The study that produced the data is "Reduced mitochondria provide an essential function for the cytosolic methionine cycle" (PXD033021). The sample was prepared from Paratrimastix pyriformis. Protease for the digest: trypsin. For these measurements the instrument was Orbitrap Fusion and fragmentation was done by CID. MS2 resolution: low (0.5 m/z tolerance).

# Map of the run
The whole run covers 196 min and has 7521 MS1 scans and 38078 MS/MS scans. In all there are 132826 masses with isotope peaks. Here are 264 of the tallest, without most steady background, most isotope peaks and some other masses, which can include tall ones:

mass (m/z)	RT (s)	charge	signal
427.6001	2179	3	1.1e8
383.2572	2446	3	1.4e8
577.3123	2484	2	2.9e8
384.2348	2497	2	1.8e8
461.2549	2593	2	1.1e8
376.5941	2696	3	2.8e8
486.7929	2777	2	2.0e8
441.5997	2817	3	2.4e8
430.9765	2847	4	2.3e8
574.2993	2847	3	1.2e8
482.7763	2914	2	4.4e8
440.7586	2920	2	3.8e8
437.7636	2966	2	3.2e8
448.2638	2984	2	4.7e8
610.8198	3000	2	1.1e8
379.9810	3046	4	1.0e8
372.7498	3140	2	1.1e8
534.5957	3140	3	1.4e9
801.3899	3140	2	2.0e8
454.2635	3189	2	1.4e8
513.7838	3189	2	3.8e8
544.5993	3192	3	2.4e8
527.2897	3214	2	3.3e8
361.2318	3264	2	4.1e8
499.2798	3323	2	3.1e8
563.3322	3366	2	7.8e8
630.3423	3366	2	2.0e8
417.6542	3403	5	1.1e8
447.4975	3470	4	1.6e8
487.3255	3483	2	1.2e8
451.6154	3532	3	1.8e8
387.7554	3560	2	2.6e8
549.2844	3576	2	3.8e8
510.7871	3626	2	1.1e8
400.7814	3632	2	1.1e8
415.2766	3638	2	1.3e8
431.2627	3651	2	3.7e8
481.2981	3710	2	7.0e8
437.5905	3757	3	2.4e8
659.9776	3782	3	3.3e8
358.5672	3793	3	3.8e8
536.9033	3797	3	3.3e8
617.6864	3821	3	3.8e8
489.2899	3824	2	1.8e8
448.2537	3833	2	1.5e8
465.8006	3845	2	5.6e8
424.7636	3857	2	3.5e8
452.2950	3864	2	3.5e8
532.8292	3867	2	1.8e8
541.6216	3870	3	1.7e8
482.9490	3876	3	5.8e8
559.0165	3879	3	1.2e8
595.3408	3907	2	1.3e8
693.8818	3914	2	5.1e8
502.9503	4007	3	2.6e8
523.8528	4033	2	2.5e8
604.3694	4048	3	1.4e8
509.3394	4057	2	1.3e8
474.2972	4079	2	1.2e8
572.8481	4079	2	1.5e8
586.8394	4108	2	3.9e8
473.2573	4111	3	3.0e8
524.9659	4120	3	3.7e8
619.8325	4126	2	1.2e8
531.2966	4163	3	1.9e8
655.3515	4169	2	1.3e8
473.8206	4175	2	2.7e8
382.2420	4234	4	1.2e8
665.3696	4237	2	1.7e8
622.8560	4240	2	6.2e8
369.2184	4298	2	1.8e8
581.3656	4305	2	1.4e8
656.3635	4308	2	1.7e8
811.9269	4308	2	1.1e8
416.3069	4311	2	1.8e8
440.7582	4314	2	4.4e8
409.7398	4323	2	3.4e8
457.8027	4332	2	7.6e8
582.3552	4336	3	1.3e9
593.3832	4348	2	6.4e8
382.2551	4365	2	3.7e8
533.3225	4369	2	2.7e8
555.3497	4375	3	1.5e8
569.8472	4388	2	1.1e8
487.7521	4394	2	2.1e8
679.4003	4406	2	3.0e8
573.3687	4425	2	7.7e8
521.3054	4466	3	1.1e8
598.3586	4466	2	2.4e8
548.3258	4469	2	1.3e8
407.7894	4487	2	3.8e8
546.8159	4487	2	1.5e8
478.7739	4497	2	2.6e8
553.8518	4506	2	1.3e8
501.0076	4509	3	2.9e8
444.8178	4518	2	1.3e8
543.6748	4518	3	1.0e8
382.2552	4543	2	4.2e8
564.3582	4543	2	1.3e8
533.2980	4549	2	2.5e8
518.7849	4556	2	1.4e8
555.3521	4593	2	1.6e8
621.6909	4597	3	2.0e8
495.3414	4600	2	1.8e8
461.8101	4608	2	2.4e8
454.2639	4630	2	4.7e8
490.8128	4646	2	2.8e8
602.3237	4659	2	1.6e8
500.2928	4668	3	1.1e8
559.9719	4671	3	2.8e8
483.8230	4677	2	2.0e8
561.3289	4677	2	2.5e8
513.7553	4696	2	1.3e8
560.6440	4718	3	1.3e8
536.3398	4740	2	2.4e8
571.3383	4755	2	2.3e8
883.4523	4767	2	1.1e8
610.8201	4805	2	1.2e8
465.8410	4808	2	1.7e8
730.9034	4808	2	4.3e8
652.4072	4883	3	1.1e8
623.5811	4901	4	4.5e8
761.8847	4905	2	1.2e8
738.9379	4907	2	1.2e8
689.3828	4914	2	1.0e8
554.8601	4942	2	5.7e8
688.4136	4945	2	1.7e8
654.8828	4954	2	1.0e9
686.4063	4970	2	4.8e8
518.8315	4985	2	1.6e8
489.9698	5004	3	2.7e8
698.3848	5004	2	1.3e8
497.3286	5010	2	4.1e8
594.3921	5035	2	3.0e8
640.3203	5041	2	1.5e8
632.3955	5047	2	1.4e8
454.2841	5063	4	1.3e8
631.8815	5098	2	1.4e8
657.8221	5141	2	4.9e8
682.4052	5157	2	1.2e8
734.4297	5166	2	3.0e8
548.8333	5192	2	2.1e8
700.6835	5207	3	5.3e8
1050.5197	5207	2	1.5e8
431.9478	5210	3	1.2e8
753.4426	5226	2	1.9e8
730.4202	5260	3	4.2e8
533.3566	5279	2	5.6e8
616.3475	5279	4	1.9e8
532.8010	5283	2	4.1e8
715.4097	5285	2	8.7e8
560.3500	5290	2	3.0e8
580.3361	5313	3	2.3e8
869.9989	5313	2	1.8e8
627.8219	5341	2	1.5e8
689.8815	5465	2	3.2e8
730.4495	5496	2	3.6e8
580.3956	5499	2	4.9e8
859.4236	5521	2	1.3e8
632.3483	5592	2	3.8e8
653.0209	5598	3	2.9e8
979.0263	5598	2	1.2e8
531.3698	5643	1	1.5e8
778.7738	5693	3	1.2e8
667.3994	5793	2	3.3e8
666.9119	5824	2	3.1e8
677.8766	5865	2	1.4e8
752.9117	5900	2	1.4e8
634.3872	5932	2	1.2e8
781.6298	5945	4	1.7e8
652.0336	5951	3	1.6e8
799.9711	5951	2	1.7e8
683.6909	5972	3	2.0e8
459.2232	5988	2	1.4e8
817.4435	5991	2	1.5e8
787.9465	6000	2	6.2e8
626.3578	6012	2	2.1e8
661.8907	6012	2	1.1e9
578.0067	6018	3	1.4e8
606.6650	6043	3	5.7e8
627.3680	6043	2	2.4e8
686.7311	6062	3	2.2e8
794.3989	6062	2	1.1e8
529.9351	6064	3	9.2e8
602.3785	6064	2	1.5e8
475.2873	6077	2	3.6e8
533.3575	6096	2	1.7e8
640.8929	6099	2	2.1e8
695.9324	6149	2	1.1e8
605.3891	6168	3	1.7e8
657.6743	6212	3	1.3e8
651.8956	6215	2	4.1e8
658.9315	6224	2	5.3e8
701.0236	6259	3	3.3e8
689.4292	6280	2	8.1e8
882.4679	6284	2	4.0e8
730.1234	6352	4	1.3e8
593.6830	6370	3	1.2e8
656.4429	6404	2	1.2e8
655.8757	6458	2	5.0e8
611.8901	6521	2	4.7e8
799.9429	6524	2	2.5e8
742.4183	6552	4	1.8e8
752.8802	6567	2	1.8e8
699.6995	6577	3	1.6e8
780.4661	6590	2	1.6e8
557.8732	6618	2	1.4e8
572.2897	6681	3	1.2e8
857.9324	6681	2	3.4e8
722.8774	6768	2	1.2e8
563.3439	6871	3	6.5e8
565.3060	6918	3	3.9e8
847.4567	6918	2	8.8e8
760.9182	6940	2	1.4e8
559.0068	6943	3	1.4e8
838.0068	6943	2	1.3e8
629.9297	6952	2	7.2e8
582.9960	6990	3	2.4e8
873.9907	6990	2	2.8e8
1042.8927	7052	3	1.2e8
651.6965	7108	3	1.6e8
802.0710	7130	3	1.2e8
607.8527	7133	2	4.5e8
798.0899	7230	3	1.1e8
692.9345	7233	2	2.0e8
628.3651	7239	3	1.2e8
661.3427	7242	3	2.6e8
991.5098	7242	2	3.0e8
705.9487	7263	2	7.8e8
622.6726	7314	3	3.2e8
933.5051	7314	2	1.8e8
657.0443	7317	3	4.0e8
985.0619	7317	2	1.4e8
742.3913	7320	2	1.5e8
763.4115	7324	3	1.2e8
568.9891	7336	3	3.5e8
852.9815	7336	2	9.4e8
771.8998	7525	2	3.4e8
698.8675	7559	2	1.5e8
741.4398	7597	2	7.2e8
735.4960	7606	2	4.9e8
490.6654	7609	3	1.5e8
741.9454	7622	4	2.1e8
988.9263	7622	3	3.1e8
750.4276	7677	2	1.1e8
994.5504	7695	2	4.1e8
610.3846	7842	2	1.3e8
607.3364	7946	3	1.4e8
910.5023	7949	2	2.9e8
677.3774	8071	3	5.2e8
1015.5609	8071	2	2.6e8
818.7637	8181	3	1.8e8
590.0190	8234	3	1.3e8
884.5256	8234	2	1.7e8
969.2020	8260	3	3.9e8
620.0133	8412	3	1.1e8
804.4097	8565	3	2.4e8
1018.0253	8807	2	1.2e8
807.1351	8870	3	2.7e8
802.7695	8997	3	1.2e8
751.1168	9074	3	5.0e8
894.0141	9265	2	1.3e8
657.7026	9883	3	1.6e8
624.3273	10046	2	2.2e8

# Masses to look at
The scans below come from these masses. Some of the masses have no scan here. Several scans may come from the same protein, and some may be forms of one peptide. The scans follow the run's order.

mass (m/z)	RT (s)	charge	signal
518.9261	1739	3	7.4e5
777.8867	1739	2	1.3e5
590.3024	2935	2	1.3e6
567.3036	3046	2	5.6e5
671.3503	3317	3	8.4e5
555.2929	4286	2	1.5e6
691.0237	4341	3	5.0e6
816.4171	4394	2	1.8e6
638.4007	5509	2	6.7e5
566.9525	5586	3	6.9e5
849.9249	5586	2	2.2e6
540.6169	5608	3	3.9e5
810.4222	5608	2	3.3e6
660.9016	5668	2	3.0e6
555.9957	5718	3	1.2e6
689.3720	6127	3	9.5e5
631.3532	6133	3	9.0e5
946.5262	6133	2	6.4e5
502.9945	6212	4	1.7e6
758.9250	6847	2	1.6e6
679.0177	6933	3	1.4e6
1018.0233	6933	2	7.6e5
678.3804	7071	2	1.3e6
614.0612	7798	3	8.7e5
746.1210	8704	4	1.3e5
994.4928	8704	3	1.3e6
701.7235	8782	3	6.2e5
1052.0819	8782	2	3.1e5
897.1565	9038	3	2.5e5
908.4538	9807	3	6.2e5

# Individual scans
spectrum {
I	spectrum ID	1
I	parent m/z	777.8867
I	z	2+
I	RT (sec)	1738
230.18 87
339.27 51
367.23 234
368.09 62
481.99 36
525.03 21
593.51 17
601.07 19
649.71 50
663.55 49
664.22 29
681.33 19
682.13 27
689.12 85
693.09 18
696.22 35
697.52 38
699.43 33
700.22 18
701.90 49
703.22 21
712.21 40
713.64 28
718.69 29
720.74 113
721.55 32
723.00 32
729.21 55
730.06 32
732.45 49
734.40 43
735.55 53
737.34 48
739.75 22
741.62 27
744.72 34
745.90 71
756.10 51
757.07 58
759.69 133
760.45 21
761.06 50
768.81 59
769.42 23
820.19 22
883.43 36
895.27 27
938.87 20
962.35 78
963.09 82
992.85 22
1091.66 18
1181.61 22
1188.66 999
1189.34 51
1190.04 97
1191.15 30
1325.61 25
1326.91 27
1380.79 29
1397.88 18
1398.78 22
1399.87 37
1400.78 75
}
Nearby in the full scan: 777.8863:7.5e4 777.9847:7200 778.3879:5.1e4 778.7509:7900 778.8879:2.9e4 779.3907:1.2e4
ID: [+229.1629]-HPEAAC[+57.0215]ATNAQR (very high)
Interpreted peaks: a1 339.27 | b1 367.23 | b1 iso1 368.09 | y9^2+ 481.99 | b3 593.51 | b4 664.22 | b5 735.55 | y9 962.35 | b9 1181.61 | y11 1188.66 | b11 1380.79

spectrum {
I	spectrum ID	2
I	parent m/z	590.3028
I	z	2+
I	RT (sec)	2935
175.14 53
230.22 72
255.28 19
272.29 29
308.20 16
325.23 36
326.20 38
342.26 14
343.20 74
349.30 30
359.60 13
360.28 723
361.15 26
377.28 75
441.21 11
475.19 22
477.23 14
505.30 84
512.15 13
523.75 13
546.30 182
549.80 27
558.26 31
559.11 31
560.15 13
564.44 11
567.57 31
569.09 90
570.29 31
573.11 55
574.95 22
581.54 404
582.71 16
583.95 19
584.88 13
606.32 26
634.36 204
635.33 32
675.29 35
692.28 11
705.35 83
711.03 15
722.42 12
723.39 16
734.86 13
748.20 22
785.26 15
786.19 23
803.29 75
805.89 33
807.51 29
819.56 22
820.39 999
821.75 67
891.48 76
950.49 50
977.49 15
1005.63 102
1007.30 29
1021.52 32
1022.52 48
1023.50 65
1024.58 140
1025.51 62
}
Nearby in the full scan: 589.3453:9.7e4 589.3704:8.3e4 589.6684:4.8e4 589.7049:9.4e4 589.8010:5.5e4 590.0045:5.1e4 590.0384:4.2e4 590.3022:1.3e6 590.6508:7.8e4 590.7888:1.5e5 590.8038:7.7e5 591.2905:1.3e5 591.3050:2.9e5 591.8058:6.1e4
ID: [+229.1629]-FQEADANR (very high)
Interpreted peaks: y1 175.14 | y3-NH3 343.20 | a1 349.30 | y3 360.28 | y3 iso1 361.15 | b1 377.28 | y4 475.19 | b2 505.30 | y5 546.30 | precursor-H2O^2+ 581.54 | a3 606.32 | b3 634.36 | b3 iso1 635.33 | y6 675.29 | b4 705.35 | b5 820.39 | b6 891.48 | b7 1005.63

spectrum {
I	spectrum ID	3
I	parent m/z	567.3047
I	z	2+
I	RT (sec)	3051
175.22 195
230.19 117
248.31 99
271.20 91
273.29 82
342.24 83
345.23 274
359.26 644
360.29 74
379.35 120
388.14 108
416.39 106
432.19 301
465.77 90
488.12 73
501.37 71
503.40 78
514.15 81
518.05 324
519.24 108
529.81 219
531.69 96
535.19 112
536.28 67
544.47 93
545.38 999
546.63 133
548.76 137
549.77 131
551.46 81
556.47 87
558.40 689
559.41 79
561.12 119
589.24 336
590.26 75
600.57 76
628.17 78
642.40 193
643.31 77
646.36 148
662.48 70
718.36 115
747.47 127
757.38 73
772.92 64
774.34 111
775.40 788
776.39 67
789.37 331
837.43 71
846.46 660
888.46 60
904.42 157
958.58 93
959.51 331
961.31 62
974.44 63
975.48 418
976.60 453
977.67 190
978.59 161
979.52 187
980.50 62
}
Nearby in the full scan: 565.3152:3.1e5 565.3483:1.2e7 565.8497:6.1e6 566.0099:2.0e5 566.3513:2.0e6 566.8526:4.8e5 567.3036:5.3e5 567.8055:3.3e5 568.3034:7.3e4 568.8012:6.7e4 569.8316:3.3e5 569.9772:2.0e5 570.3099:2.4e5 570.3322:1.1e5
ID: [+229.1629]-DAETEALR (very high)
Interpreted peaks: y1 175.22 | y2-NH3 271.20 | y3-NH3 342.24 | b1 345.23 | y3 359.26 | y3 iso1 360.29 | b2 416.39 | b3 545.38 | precursor-H2O^2+ 558.40 | y5 589.24 | y5 iso1 590.26 | b4 646.36 | y6 718.36 | b5-H2O 757.38 | b5 775.40 | b5 iso1 776.39 | y7 789.37 | b6 846.46 | b7 959.51

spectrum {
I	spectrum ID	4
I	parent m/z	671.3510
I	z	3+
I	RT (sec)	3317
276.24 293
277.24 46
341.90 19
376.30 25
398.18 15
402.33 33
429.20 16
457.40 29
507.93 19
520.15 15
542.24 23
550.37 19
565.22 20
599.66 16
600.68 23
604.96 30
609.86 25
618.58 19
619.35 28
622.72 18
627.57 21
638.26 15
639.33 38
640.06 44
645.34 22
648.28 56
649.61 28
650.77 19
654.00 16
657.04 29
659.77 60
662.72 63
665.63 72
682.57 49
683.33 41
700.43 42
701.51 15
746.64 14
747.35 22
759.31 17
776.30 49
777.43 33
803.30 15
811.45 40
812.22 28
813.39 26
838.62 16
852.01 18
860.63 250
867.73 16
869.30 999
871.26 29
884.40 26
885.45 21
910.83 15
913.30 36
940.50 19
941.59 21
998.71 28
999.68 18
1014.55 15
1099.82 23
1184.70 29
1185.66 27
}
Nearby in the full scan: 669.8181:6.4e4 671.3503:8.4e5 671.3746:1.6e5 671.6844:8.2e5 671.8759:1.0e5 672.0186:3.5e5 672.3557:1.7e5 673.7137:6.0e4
ID: [+229.1629]-AQIGTLANTHQQEDTR (very high)
Interpreted peaks: y2 276.24 | b10-H2O^2+ 609.86 | y5 648.28 | y11^2+ 657.04 | b5 700.43 | b5 iso1 701.51 | y6 776.30 | b13^2+ 811.45 | b14^2+ 869.30 | b7 884.40 | b8 998.71 | b8 iso1 999.68

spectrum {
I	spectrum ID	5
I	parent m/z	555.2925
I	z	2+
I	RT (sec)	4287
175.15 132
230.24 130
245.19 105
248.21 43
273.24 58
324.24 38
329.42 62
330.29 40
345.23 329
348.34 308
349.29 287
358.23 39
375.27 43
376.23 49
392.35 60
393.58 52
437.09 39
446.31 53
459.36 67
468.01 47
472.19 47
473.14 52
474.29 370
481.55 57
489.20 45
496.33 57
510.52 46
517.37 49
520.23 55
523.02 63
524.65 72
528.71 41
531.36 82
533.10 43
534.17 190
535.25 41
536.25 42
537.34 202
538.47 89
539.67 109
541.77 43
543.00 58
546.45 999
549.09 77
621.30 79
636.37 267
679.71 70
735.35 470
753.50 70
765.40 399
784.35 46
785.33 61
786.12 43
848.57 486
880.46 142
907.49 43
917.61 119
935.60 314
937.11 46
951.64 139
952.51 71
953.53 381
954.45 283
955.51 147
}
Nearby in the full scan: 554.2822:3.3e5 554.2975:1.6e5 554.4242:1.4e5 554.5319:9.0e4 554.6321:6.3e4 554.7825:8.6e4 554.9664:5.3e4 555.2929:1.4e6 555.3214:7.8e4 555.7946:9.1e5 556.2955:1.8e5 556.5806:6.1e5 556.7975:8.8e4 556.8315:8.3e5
ID: [+229.1629]-DEFNLSR (very high)
Interpreted peaks: y1 175.15 | y2-NH3 or y4^2+ 245.19 | b1 345.23 | y3-NH3 358.23 | y3 375.27 | a2 446.31 | y4-NH3 472.19 | b2 474.29 | precursor-H2O^2+ 546.45 | b3 621.30 | y5 636.37 | b4 735.35 | y6 765.40 | b5 848.57 | a6 907.49 | b6-H2O 917.61 | b6 935.60

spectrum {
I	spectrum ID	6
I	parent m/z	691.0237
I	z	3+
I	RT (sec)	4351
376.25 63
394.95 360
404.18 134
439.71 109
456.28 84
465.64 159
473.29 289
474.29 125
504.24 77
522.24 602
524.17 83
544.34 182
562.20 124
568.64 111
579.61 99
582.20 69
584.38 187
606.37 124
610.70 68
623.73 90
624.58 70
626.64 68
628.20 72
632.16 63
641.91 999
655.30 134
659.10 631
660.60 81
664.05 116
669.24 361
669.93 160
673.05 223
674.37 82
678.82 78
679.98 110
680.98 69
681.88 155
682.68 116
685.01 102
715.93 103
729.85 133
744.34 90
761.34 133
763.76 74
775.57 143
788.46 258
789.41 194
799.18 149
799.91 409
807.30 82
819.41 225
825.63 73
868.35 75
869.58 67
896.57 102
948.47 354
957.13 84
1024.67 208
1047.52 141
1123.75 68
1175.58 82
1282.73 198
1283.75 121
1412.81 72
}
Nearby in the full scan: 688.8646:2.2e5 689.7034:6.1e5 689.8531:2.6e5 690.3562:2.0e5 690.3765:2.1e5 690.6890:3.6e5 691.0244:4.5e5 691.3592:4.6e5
ID: [+229.1629]-IIQGPSAQVEC[+57.0215]HPYSR (very high)
Interpreted peaks: b2 456.28 | y4 522.24 | y8^2+ 524.17 | b3 584.38 | y10^2+ 623.73 | y12^2+ 715.93 | y13^2+ 744.34 | b12^2+ 775.57 | y6 819.41 | b6 825.63 | b7 896.57 | y7 948.47 | b8 1024.67 | y8 1047.52 | b9 1123.75 | y9 1175.58 | b11 1412.81

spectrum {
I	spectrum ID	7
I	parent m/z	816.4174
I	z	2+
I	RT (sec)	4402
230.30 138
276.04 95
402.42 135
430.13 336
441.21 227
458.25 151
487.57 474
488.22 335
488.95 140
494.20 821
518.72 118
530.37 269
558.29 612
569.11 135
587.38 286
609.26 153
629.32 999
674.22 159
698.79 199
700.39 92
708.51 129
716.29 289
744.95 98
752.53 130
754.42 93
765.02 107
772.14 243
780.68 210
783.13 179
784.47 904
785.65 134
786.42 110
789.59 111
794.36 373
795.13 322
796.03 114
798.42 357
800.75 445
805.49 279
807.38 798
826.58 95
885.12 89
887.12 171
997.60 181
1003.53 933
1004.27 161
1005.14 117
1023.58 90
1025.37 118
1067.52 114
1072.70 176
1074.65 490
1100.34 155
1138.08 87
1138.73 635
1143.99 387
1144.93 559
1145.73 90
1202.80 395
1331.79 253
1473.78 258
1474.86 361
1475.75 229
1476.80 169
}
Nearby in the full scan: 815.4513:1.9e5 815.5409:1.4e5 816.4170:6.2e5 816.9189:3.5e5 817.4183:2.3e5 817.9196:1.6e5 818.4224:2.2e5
ID: [+229.1629]-AEGAAPTPVDMTSR (very high)
Interpreted peaks: a2 402.42 | b2 430.13 | b3 487.57 | y4 494.20 | a4 530.37 | b4 558.29 | y5 609.26 | b5 629.32 | y6 or b6-H2O 708.51 | y7 805.49 | precursor-H2O^2+ 807.38 | y9 1003.53 | b9 1023.58 | y10 1074.65 | b10 1138.73 | y12 1202.80 | y13 1331.79

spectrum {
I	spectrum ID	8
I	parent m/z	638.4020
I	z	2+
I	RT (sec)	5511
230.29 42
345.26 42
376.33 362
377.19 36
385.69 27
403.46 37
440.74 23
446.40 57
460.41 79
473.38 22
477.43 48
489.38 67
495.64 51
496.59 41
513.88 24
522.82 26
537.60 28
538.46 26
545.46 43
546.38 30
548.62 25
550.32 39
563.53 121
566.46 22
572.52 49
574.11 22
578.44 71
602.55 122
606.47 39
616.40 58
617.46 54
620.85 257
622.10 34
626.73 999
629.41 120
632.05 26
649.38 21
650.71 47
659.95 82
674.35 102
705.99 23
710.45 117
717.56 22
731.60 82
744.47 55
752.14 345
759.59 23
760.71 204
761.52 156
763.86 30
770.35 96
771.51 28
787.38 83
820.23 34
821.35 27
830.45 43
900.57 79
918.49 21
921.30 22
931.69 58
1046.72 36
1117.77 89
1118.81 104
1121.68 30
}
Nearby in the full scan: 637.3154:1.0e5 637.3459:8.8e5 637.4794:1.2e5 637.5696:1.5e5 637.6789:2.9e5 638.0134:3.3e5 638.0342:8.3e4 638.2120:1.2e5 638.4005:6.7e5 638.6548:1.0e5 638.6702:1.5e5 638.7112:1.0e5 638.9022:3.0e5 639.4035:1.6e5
ID: [+229.1629]-DTVELIK[+229.1629] (very high)
Interpreted peaks: b1 345.26 | y1 376.33 | y1 iso1 377.19 | b2 446.40 | y2 489.38 | b3 545.46 | y3 602.55 | precursor-H2O^2+ 629.41 | b4 674.35 | y4 731.60 | b5 787.38 | b6 900.57 | y6 931.69

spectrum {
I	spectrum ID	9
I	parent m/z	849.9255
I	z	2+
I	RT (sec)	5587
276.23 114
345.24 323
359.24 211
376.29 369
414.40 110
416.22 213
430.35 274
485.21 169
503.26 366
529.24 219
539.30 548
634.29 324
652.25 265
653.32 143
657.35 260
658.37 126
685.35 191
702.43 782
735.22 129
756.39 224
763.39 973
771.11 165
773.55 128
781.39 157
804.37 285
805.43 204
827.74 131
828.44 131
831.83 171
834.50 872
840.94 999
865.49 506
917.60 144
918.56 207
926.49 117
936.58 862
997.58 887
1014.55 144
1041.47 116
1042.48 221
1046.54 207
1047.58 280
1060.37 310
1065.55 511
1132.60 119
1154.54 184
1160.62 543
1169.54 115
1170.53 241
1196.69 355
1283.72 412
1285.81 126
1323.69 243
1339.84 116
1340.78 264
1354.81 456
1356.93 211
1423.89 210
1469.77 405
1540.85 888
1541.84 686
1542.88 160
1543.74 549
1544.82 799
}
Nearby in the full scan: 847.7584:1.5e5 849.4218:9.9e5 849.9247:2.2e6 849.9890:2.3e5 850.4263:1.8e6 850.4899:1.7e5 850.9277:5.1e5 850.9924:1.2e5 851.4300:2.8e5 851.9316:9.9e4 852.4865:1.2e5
ID: [+229.1629]-DASMEAYYYK[+229.1629] (very high)
Interpreted peaks: b1 345.24 | y1-NH3 359.24 | y1 376.29 | b2 416.22 | b3-H2O 485.21 | b3 503.26 | y2 539.30 | b4 634.29 | y3-NH3 685.35 | y3 702.43 | b5 763.39 | b6 834.50 | precursor-H2O^2+ 840.94 | y4 865.49 | y5-H2O 918.56 | y5 936.58 | b7 997.58 | y6-H2O 1047.58 | y6 1065.55 | a8 1132.60 | b8 1160.62 | y7 1196.69 | y8 1283.72 | b9 1323.69 | y9 1354.81

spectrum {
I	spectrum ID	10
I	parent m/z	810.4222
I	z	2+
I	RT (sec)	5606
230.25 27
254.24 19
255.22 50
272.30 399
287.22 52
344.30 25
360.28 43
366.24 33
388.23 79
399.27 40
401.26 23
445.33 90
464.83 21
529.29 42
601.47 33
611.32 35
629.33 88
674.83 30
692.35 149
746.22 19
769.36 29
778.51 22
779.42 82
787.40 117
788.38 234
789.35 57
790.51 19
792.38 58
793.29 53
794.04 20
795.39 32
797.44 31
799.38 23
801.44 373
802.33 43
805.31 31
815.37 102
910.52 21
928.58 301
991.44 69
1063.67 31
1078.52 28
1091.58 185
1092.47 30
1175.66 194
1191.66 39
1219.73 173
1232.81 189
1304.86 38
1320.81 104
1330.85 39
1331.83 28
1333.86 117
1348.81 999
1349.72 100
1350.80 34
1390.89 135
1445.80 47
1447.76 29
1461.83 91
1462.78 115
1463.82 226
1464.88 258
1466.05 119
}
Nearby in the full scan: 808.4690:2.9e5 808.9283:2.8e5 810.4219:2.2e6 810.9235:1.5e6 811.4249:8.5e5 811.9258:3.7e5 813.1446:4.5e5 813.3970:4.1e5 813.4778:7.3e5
ID: [+229.1629]-GTGPSWLYQEPR (very high)
Interpreted peaks: y2-H2O 254.24 | y2-NH3 255.22 | y2 272.30 | b1 287.22 | a2 360.28 | b2 388.23 | y3 401.26 | b3 445.33 | y4 529.29 | a5 601.47 | b5-H2O 611.32 | b5 629.33 | y5 692.35 | y6-H2O or a6 787.40 | y6-NH3 788.38 | y6-NH3 iso1 789.35 | b6-H2O 797.44 | precursor-H2O^2+ 801.44 | y6 805.31 | b6 815.37 | b7-H2O 910.52 | b7 928.58 | y7 991.44 | a8 1063.67 | y8 1078.52 | b8 1091.58 | b8 iso1 1092.47 | y9 1175.66 | a9 1191.66 | b9 1219.73 | y10 1232.81 | a10 1320.81 | b10-H2O 1330.85 | y11 1333.86 | b10 1348.81 | b10 iso1 1349.72 | b11 1445.80

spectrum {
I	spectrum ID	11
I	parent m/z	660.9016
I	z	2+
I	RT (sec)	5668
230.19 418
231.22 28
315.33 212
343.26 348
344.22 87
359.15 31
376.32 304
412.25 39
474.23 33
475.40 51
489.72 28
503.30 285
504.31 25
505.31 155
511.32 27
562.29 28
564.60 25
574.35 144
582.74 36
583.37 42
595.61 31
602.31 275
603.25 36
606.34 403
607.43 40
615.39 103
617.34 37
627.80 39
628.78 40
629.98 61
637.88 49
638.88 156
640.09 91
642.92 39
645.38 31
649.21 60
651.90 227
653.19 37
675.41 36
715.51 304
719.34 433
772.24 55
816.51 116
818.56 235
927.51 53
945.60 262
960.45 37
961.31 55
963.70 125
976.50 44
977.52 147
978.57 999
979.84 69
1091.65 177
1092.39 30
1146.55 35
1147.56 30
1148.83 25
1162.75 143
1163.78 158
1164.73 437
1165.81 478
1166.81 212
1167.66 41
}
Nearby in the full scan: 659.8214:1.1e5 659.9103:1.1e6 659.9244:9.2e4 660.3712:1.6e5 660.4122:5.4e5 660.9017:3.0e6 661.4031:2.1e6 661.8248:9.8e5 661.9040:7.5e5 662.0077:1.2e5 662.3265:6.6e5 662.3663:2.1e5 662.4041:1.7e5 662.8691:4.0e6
ID: [+229.1629]-IC[+57.0215]VLTEK[+229.1629] (very high)
Interpreted peaks: a1 315.33 | b1 343.26 | y1 376.32 | a2 475.40 | b2 503.30 | b2 iso1 504.31 | y2 505.31 | a3 574.35 | b3 602.31 | b3 iso1 603.25 | y3 606.34 | y3 iso1 607.43 | precursor-H2O^2+ 651.90 | b4 715.51 | y4 719.34 | b5 816.51 | y5 818.56 | b6-H2O 927.51 | b6 945.60 | y6 978.57

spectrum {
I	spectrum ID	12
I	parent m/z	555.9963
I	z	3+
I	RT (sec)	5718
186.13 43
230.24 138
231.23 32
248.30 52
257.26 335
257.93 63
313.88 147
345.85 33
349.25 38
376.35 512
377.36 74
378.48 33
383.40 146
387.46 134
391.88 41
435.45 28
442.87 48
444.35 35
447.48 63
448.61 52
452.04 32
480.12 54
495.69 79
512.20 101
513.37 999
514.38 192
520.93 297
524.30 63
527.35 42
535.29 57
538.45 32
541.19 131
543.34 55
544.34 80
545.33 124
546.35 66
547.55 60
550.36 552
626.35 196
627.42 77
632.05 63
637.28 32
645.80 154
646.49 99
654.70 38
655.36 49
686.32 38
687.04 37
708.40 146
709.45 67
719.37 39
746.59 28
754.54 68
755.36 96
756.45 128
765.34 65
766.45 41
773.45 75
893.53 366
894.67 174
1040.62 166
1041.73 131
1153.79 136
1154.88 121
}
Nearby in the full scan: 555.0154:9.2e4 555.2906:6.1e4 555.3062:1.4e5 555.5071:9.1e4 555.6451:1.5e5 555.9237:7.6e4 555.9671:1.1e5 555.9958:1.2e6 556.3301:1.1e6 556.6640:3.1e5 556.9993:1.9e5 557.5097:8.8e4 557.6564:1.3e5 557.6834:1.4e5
ID: [+229.1629]-TLTYGQFLHK[+229.1629] (very high)
Interpreted peaks: y2^2+ 257.26 | y3^2+ 313.88 | y1 376.35 | y1 iso1 377.36 | b5^2+ 383.40 | y4^2+ 387.46 | b2 444.35 | b6^2+ 447.48 | y2 513.37 | y2 iso1 514.38 | b7^2+ 520.93 | b3-H2O 527.35 | b3 545.33 | precursor-H2O^3+ 550.36 | y3 626.35 | y3 iso1 627.42 | b9^2+ 645.80 | b4 708.40 | b4 iso1 709.45 | y4-NH3 756.45 | b5 765.34 | b5 iso1 766.45 | y4 773.45 | b6 893.53 | b6 iso1 894.67 | b7 1040.62 | b7 iso1 1041.73 | b8 1153.79 | b8 iso1 1154.88

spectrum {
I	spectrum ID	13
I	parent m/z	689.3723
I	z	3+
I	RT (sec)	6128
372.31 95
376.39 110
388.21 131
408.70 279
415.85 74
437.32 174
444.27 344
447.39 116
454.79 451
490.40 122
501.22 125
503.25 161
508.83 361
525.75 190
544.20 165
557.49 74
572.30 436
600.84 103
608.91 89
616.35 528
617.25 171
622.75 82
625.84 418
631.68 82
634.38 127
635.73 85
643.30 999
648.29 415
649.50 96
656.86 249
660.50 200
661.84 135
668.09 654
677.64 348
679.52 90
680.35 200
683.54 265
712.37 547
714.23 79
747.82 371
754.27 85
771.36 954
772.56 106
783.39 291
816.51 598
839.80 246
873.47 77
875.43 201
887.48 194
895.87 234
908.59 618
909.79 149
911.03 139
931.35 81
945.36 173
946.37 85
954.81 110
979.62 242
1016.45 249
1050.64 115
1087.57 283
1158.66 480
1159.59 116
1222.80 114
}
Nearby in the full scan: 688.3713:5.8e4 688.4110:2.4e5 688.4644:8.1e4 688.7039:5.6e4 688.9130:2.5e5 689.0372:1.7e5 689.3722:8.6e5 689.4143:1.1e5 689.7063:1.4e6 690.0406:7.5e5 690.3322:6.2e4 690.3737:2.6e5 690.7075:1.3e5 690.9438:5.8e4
ID: [+229.1629]-AAMLAEAEAAHQAALAAAR (very high)
Interpreted peaks: b2 372.31 | y4 388.21 | y9^2+ 454.79 | y10^2+ 490.40 | y5 501.22 | b3 503.25 | y11^2+ 525.75 | b9^2+ 544.20 | y6 572.30 | b4 616.35 | b4 iso1 617.25 | y13^2+ 625.84 | y7 643.30 | b11^2+ 648.29 | precursor-H2O^3+ 683.54 | b12^2+ 712.37 | b13^2+ 747.82 | y8 771.36 | y8 iso1 772.56 | b14^2+ 783.39 | b6 816.51 | b16^2+ 875.43 | b7 887.48 | y9 908.59 | y10 979.62 | b8 1016.45 | y11 1050.64 | b9 1087.57 | b10 1158.66 | b10 iso1 1159.59

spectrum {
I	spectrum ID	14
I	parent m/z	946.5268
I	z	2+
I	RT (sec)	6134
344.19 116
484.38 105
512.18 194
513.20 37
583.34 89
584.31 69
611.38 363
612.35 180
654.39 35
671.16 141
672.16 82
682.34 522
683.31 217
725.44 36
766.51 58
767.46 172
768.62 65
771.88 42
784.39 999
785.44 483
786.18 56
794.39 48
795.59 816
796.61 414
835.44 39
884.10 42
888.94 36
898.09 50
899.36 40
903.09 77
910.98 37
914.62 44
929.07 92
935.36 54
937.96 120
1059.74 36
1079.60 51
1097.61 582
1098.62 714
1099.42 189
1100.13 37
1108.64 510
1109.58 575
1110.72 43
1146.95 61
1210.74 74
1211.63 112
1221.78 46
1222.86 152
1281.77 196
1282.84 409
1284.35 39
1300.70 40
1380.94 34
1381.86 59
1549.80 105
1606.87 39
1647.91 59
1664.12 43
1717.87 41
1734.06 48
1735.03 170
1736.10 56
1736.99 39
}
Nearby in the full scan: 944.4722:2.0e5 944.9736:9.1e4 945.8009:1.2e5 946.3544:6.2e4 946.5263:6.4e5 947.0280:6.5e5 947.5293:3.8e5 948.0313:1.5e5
ID: [+229.1629]-GGPAVAIPTDLPAQEAR (very high)
Interpreted peaks: b2 344.19 | a4 484.38 | b4 512.18 | b4 iso1 513.20 | a5 583.34 | b5 611.38 | b5 iso1 612.35 | y6 671.16 | y6 iso1 672.16 | b6 682.34 | b6 iso1 683.31 | a7 or y7-NH3 767.46 | y7 784.39 | y7 iso1 785.44 | b7 795.59 | b7 iso1 796.61 | y8 899.36 | y10-H2O 1079.60 | y10 1097.61 | b10 1108.64 | y11 1210.74 | b11 1221.78 | y12 1281.77 | b12-H2O 1300.70 | y13 1380.94 | b16 1717.87

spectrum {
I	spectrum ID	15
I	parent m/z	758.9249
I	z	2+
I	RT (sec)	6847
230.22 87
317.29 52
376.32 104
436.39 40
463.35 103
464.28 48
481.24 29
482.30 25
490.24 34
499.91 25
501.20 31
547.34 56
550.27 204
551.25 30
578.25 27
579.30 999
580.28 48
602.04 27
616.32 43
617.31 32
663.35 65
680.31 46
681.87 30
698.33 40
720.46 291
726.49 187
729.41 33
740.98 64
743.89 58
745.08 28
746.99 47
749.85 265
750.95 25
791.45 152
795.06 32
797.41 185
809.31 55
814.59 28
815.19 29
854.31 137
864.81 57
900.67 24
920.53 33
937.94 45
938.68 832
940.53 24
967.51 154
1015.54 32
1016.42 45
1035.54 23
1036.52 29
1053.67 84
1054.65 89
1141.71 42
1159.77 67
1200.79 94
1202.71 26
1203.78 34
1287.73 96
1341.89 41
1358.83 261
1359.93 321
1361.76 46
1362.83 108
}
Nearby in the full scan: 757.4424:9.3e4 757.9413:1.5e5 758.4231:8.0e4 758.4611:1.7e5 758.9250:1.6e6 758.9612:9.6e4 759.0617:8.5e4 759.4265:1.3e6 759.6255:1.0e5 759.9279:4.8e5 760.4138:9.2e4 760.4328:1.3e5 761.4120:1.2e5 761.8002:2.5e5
ID: [+229.1629]-SFDFAGLSSK[+229.1629] (very high)
Interpreted peaks: b1 317.29 | y1 376.32 | a2 436.39 | y2 463.35 | y3 550.27 | b3 579.30 | b3 iso1 580.28 | y4 663.35 | a4 698.33 | y5 720.46 | b4 726.49 | precursor-H2O^2+ 749.85 | y6 791.45 | b5 797.41 | b6 854.31 | y7-H2O 920.53 | y7 938.68 | b7 967.51 | y8-H2O 1035.54 | y8 1053.67 | b8 1054.65 | b9 1141.71 | y9 1200.79

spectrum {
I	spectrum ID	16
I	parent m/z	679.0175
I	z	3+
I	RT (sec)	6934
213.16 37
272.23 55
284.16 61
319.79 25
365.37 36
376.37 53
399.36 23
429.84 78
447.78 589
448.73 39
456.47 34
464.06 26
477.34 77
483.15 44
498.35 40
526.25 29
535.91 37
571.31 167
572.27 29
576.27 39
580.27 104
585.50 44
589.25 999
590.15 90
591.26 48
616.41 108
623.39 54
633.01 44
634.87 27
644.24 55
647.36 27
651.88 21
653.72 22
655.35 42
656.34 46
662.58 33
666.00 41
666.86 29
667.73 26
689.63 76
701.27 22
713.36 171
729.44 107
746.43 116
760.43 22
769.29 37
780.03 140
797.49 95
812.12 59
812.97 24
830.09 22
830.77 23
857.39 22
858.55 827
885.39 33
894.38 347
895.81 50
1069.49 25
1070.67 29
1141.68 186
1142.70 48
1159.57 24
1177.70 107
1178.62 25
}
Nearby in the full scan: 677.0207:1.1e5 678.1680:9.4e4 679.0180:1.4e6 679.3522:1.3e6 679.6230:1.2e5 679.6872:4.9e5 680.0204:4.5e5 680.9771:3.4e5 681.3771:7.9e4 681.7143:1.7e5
ID: [+229.1629]-LLC[+57.0215]LEPDAPPDSPEPR (very high)
Interpreted peaks: y2 272.23 | y8^2+ 447.78 | b2 456.47 | y4 498.35 | b8^2+ 571.31 | y11-H2O^2+ 580.27 | y11^2+ 589.25 | b3 616.41 | b4 729.44 | y7 797.49 | b5 858.55 | y8 894.38 | b7 1070.67 | b8 1141.68 | b8 iso1 1142.70 | y11-H2O 1159.57 | y11 1177.70 | y11 iso1 1178.62

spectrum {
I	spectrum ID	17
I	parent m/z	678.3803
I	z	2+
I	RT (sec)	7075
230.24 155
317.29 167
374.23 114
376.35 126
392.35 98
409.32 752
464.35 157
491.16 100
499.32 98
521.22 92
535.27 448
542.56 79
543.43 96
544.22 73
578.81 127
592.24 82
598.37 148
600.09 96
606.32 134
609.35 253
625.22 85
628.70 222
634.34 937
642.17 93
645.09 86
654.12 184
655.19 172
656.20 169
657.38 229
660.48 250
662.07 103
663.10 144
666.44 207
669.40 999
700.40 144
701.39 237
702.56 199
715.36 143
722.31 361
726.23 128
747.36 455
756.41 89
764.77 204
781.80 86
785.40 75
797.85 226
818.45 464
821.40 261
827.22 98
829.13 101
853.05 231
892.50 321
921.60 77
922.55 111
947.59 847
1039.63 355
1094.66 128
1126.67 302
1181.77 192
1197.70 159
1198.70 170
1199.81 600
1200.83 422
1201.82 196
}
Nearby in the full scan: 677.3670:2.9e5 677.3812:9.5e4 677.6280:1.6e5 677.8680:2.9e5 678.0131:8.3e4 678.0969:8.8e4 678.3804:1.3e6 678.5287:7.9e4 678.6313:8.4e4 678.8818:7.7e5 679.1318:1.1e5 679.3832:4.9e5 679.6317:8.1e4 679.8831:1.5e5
ID: [+229.1629]-SFAVIAEFSR (very high)
Interpreted peaks: b1 317.29 | y3 409.32 | b2 464.35 | y4-NH3 521.22 | b3 535.27 | y5-NH3 592.24 | a4 606.32 | y5 609.35 | b4 634.34 | precursor-H2O^2+ 669.40 | y6 722.31 | b5 747.36 | b6 818.45 | y7 821.40 | y8 892.50 | b7 947.59 | y9 1039.63 | b8 1094.66

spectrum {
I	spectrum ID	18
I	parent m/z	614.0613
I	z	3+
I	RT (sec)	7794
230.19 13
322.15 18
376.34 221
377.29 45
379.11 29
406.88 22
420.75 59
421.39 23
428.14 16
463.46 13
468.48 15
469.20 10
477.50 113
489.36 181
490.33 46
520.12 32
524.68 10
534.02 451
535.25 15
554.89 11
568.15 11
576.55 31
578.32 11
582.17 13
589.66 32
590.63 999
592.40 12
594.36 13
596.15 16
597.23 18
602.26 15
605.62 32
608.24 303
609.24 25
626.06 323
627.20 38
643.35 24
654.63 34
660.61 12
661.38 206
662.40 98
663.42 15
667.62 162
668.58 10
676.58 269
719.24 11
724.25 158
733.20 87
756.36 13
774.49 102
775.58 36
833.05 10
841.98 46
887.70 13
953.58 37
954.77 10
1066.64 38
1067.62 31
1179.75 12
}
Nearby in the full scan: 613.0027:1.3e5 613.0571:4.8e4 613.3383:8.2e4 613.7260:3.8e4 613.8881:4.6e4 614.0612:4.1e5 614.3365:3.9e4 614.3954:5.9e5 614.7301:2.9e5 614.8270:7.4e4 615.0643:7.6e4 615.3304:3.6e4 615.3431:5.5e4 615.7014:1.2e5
ID: [+229.1629]-RPEVELLLATLK[+229.1629] (very high)
Interpreted peaks: y1 376.34 | y1 iso1 377.29 | b5^2+ 420.75 | b6^2+ 477.50 | y2 489.36 | y2 iso1 490.33 | b7^2+ 534.02 | b8^2+ 590.63 | precursor-H2O^3+ 608.24 | b9^2+ 626.06 | y4-H2O 643.35 | y4 661.38 | y4 iso1 662.40 | b10-H2O^2+ 667.62 | b10^2+ 676.58 | b11-H2O^2+ or b11-NH3^2+ 724.25 | b11^2+ 733.20 | y5 774.49 | y5 iso1 775.58 | b6 953.58 | b6 iso1 954.77 | b7 1066.64 | b7 iso1 1067.62 | b8 1179.75

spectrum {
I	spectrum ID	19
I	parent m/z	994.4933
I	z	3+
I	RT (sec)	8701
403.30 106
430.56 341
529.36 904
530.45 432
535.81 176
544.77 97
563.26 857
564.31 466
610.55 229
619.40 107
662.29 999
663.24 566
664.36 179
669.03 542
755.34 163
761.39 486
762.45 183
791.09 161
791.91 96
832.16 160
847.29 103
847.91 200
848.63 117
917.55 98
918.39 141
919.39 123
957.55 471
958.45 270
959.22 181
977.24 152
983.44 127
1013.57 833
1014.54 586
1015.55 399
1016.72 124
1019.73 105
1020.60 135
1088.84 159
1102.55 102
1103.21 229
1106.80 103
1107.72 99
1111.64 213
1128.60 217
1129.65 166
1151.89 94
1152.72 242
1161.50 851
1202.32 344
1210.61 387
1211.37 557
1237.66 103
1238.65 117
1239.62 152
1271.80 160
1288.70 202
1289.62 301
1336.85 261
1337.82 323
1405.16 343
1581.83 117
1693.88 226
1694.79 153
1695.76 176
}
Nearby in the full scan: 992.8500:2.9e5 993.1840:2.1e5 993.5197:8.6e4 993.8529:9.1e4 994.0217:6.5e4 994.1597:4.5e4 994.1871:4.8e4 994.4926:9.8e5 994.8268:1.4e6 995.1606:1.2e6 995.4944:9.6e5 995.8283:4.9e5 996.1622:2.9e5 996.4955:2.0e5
ID: [+229.1629]-TVVPEYTSMVDELC[+57.0215]NGPVVVC[+57.0215]EVR (very high)
Interpreted peaks: y3 403.30 | b3 529.36 | b3 iso1 530.45 | y4 563.26 | b9^2+ 619.40 | y5 662.29 | y5 iso1 663.24 | b10^2+ 669.03 | b5 755.34 | y6 761.39 | y6 iso1 762.45 | b12^2+ 791.09 | b13^2+ 847.91 | b6 or b14-H2O^2+ 918.39 | y8 957.55 | y8 iso1 958.45 | y9 1014.54 | y9 iso1 1015.55 | y10 1128.60 | y10 iso1 1129.65 | b9 1237.66 | y11 1288.70 | b10 1336.85 | b13 1693.88 | b13 iso1 1694.79

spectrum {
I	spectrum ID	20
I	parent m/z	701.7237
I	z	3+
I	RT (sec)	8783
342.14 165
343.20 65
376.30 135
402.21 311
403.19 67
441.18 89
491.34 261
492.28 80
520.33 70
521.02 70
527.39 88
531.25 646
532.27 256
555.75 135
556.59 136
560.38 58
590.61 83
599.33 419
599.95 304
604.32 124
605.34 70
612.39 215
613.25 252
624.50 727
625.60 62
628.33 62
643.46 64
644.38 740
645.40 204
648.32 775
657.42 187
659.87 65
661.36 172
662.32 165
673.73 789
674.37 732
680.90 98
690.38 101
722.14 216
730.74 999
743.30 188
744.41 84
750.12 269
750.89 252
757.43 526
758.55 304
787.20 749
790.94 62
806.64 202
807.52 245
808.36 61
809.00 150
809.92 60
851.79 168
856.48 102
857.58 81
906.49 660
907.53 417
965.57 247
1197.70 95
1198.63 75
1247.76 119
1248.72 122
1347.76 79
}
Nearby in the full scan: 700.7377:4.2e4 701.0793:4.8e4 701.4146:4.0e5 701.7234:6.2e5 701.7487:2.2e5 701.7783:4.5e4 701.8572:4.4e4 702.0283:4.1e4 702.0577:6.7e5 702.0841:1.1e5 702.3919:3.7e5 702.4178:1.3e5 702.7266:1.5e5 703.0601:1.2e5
ID: [+229.1629]-LAITDYPDEVLIENIR (very high)
Interpreted peaks: y3 402.21 | y3 iso1 403.19 | b3 527.39 | y4 531.25 | y4 iso1 532.27 | y10^2+ 599.33 | b9^2+ 624.50 | b4 628.33 | y5 644.38 | y5 iso1 645.40 | b10^2+ 673.73 | y11^2+ 680.90 | b11^2+ 730.74 | b5 743.30 | b5 iso1 744.41 | y6 757.43 | y6 iso1 758.55 | b12^2+ 787.20 | b13^2+ 851.79 | y7 856.48 | b6 906.49 | b6 iso1 907.53 | y10 1197.70 | y10 iso1 1198.63 | b9 1247.76

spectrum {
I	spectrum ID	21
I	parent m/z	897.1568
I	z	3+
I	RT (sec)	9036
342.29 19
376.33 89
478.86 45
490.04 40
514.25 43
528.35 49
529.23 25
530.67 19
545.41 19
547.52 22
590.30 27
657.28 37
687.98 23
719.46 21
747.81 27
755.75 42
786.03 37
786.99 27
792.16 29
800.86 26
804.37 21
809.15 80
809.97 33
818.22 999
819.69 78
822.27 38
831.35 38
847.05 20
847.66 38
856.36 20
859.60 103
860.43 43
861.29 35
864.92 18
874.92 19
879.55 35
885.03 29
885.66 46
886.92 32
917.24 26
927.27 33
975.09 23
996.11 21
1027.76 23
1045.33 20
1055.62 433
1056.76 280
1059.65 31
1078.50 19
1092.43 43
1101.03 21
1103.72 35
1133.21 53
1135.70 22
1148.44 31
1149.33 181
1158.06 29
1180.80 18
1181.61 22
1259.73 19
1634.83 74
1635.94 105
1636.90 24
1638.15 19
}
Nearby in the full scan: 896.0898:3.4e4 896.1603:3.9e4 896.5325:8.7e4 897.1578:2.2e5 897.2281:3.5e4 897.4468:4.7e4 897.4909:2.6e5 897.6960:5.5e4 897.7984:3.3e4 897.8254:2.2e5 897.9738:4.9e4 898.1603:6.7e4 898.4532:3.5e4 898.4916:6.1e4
ID: [+229.1629]-LSVESNPVPPFISDMQETIK[+229.1629] (very high)
Interpreted peaks: y1 376.33 | y6^2+ 490.04 | y7^2+ 547.52 | y3 590.30 | y4 719.46 | b12^2+ 755.75 | y12-H2O^2+ 809.15 | y12^2+ 818.22 | b6 859.60 | b6 iso1 860.43 | b8 1055.62 | b8 iso1 1056.76 | b18^2+ 1101.03 | b9-NH3 1135.70 | y12 1634.83

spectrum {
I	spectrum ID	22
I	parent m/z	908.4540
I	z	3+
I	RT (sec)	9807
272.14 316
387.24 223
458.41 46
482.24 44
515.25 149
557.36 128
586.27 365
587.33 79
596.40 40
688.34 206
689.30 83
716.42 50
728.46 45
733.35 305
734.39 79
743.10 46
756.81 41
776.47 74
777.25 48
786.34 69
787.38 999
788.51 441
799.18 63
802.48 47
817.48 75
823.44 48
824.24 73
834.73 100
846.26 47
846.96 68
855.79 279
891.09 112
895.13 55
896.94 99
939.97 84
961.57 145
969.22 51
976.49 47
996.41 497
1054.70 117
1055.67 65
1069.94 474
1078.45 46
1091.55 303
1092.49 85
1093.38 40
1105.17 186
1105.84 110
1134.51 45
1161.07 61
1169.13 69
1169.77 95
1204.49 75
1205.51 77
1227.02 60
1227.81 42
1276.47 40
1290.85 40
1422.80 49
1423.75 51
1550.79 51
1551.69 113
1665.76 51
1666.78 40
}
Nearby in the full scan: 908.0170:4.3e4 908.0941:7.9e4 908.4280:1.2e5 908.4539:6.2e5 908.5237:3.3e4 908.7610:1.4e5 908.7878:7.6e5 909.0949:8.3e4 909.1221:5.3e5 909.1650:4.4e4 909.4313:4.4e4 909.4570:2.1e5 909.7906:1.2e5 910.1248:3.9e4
ID: not identified

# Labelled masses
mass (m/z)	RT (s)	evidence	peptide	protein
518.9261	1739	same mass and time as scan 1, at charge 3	[+229.1629]-HPEAAC[+57.0215]ATNAQR	Phosphatidylinositol glycan anchor biosynthesis class U protein (A0ABQ8UVR3)
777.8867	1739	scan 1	[+229.1629]-HPEAAC[+57.0215]ATNAQR	Phosphatidylinositol glycan anchor biosynthesis class U protein (A0ABQ8UVR3)
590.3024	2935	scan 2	[+229.1629]-FQEADANR	CNH domain-containing protein (A0ABQ8UPQ9)
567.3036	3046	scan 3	[+229.1629]-DAETEALR	Myosin-2 heavy chain (A0ABQ8UV24)
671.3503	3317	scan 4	[+229.1629]-AQIGTLANTHQQEDTR	Myosin-2 heavy chain (A0ABQ8UV24)
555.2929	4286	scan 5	[+229.1629]-DEFNLSR	CNH domain-containing protein (A0ABQ8UPQ9)
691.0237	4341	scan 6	[+229.1629]-IIQGPSAQVEC[+57.0215]HPYSR	CNH domain-containing protein (A0ABQ8UPQ9)
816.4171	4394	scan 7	[+229.1629]-AEGAAPTPVDMTSR	Myosin-2 heavy chain (A0ABQ8UV24)
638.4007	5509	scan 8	[+229.1629]-DTVELIK[+229.1629]	Myosin-2 heavy chain (A0ABQ8UV24)
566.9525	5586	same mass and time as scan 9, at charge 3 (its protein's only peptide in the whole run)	[+229.1629]-DASMEAYYYK[+229.1629]	Tail specific protease domain-containing protein (A0ABQ8UNG7) (rests on one peptide)
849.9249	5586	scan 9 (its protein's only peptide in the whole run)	[+229.1629]-DASMEAYYYK[+229.1629]	Tail specific protease domain-containing protein (A0ABQ8UNG7) (rests on one peptide)
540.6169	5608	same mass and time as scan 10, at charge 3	[+229.1629]-GTGPSWLYQEPR	CNH domain-containing protein (A0ABQ8UPQ9)
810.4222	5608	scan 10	[+229.1629]-GTGPSWLYQEPR	CNH domain-containing protein (A0ABQ8UPQ9)
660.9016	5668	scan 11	[+229.1629]-IC[+57.0215]VLTEK[+229.1629]	CNH domain-containing protein (A0ABQ8UPQ9)
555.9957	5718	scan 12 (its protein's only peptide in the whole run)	[+229.1629]-TLTYGQFLHK[+229.1629]	Krr family protein (A0ABQ8UUD5) (rests on one peptide)
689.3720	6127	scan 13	[+229.1629]-AAMLAEAEAAHQAALAAAR	Myosin-2 heavy chain (A0ABQ8UV24)
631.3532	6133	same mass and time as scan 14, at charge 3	[+229.1629]-GGPAVAIPTDLPAQEAR	Myosin-2 heavy chain (A0ABQ8UV24)
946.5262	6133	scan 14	[+229.1629]-GGPAVAIPTDLPAQEAR	Myosin-2 heavy chain (A0ABQ8UV24)
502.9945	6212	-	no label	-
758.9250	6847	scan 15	[+229.1629]-SFDFAGLSSK[+229.1629]	Myosin-2 heavy chain (A0ABQ8UV24)
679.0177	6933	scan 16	[+229.1629]-LLC[+57.0215]LEPDAPPDSPEPR	Phosphatidylinositol glycan anchor biosynthesis class U protein (A0ABQ8UVR3)
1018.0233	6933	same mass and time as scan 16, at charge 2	[+229.1629]-LLC[+57.0215]LEPDAPPDSPEPR	Phosphatidylinositol glycan anchor biosynthesis class U protein (A0ABQ8UVR3)
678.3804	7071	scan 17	[+229.1629]-SFAVIAEFSR	CNH domain-containing protein (A0ABQ8UPQ9)
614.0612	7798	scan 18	[+229.1629]-RPEVELLLATLK[+229.1629]	Myosin-2 heavy chain (A0ABQ8UV24)
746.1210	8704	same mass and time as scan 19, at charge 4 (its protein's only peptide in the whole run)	[+229.1629]-TVVPEYTSMVDELC[+57.0215]NGPVVVC[+57.0215]EVR	Nucleoside diphosphate kinase 7 (A0ABQ8UVA2) (rests on one peptide)
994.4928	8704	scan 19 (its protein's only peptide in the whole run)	[+229.1629]-TVVPEYTSMVDELC[+57.0215]NGPVVVC[+57.0215]EVR	Nucleoside diphosphate kinase 7 (A0ABQ8UVA2) (rests on one peptide)
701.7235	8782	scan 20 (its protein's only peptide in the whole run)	[+229.1629]-LAITDYPDEVLIENIR	Nicotinamide nmethyltransferase (A0ABQ8UNT9) (rests on one peptide)
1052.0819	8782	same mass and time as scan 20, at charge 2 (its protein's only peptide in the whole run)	[+229.1629]-LAITDYPDEVLIENIR	Nicotinamide nmethyltransferase (A0ABQ8UNT9) (rests on one peptide)
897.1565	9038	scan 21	[+229.1629]-LSVESNPVPPFISDMQETIK[+229.1629]	CNH domain-containing protein (A0ABQ8UPQ9)
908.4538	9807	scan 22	no label	-

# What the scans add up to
- Scans 1 and 16: 2 peptides of Phosphatidylinositol glycan anchor biosynthesis class U protein (PAPYR_446, A0ABQ8UVR3). These scans cover residues 711-726 and 738-749 of its 2279 residues.
- Scans 2, 5, 6, 10, 11, 17 and 21: 7 peptides of CNH domain-containing protein (PAPYR_4452, A0ABQ8UPQ9). These scans cover residues 15-30, 34-40, 236-255, 337-344, 441-452, 558-567 and 610-616 of its 624 residues.
- Scans 3, 4, 7, 8, 13, 14, 15 and 18: 8 peptides of Myosin-2 heavy chain (PAPYR_185, A0ABQ8UV24). These scans cover residues 5745-5754, 5938-5953, 6454-6472, 6887-6903, 7282-7289, 7341-7352, 7708-7721 and 8003-8009 of its 8148 residues.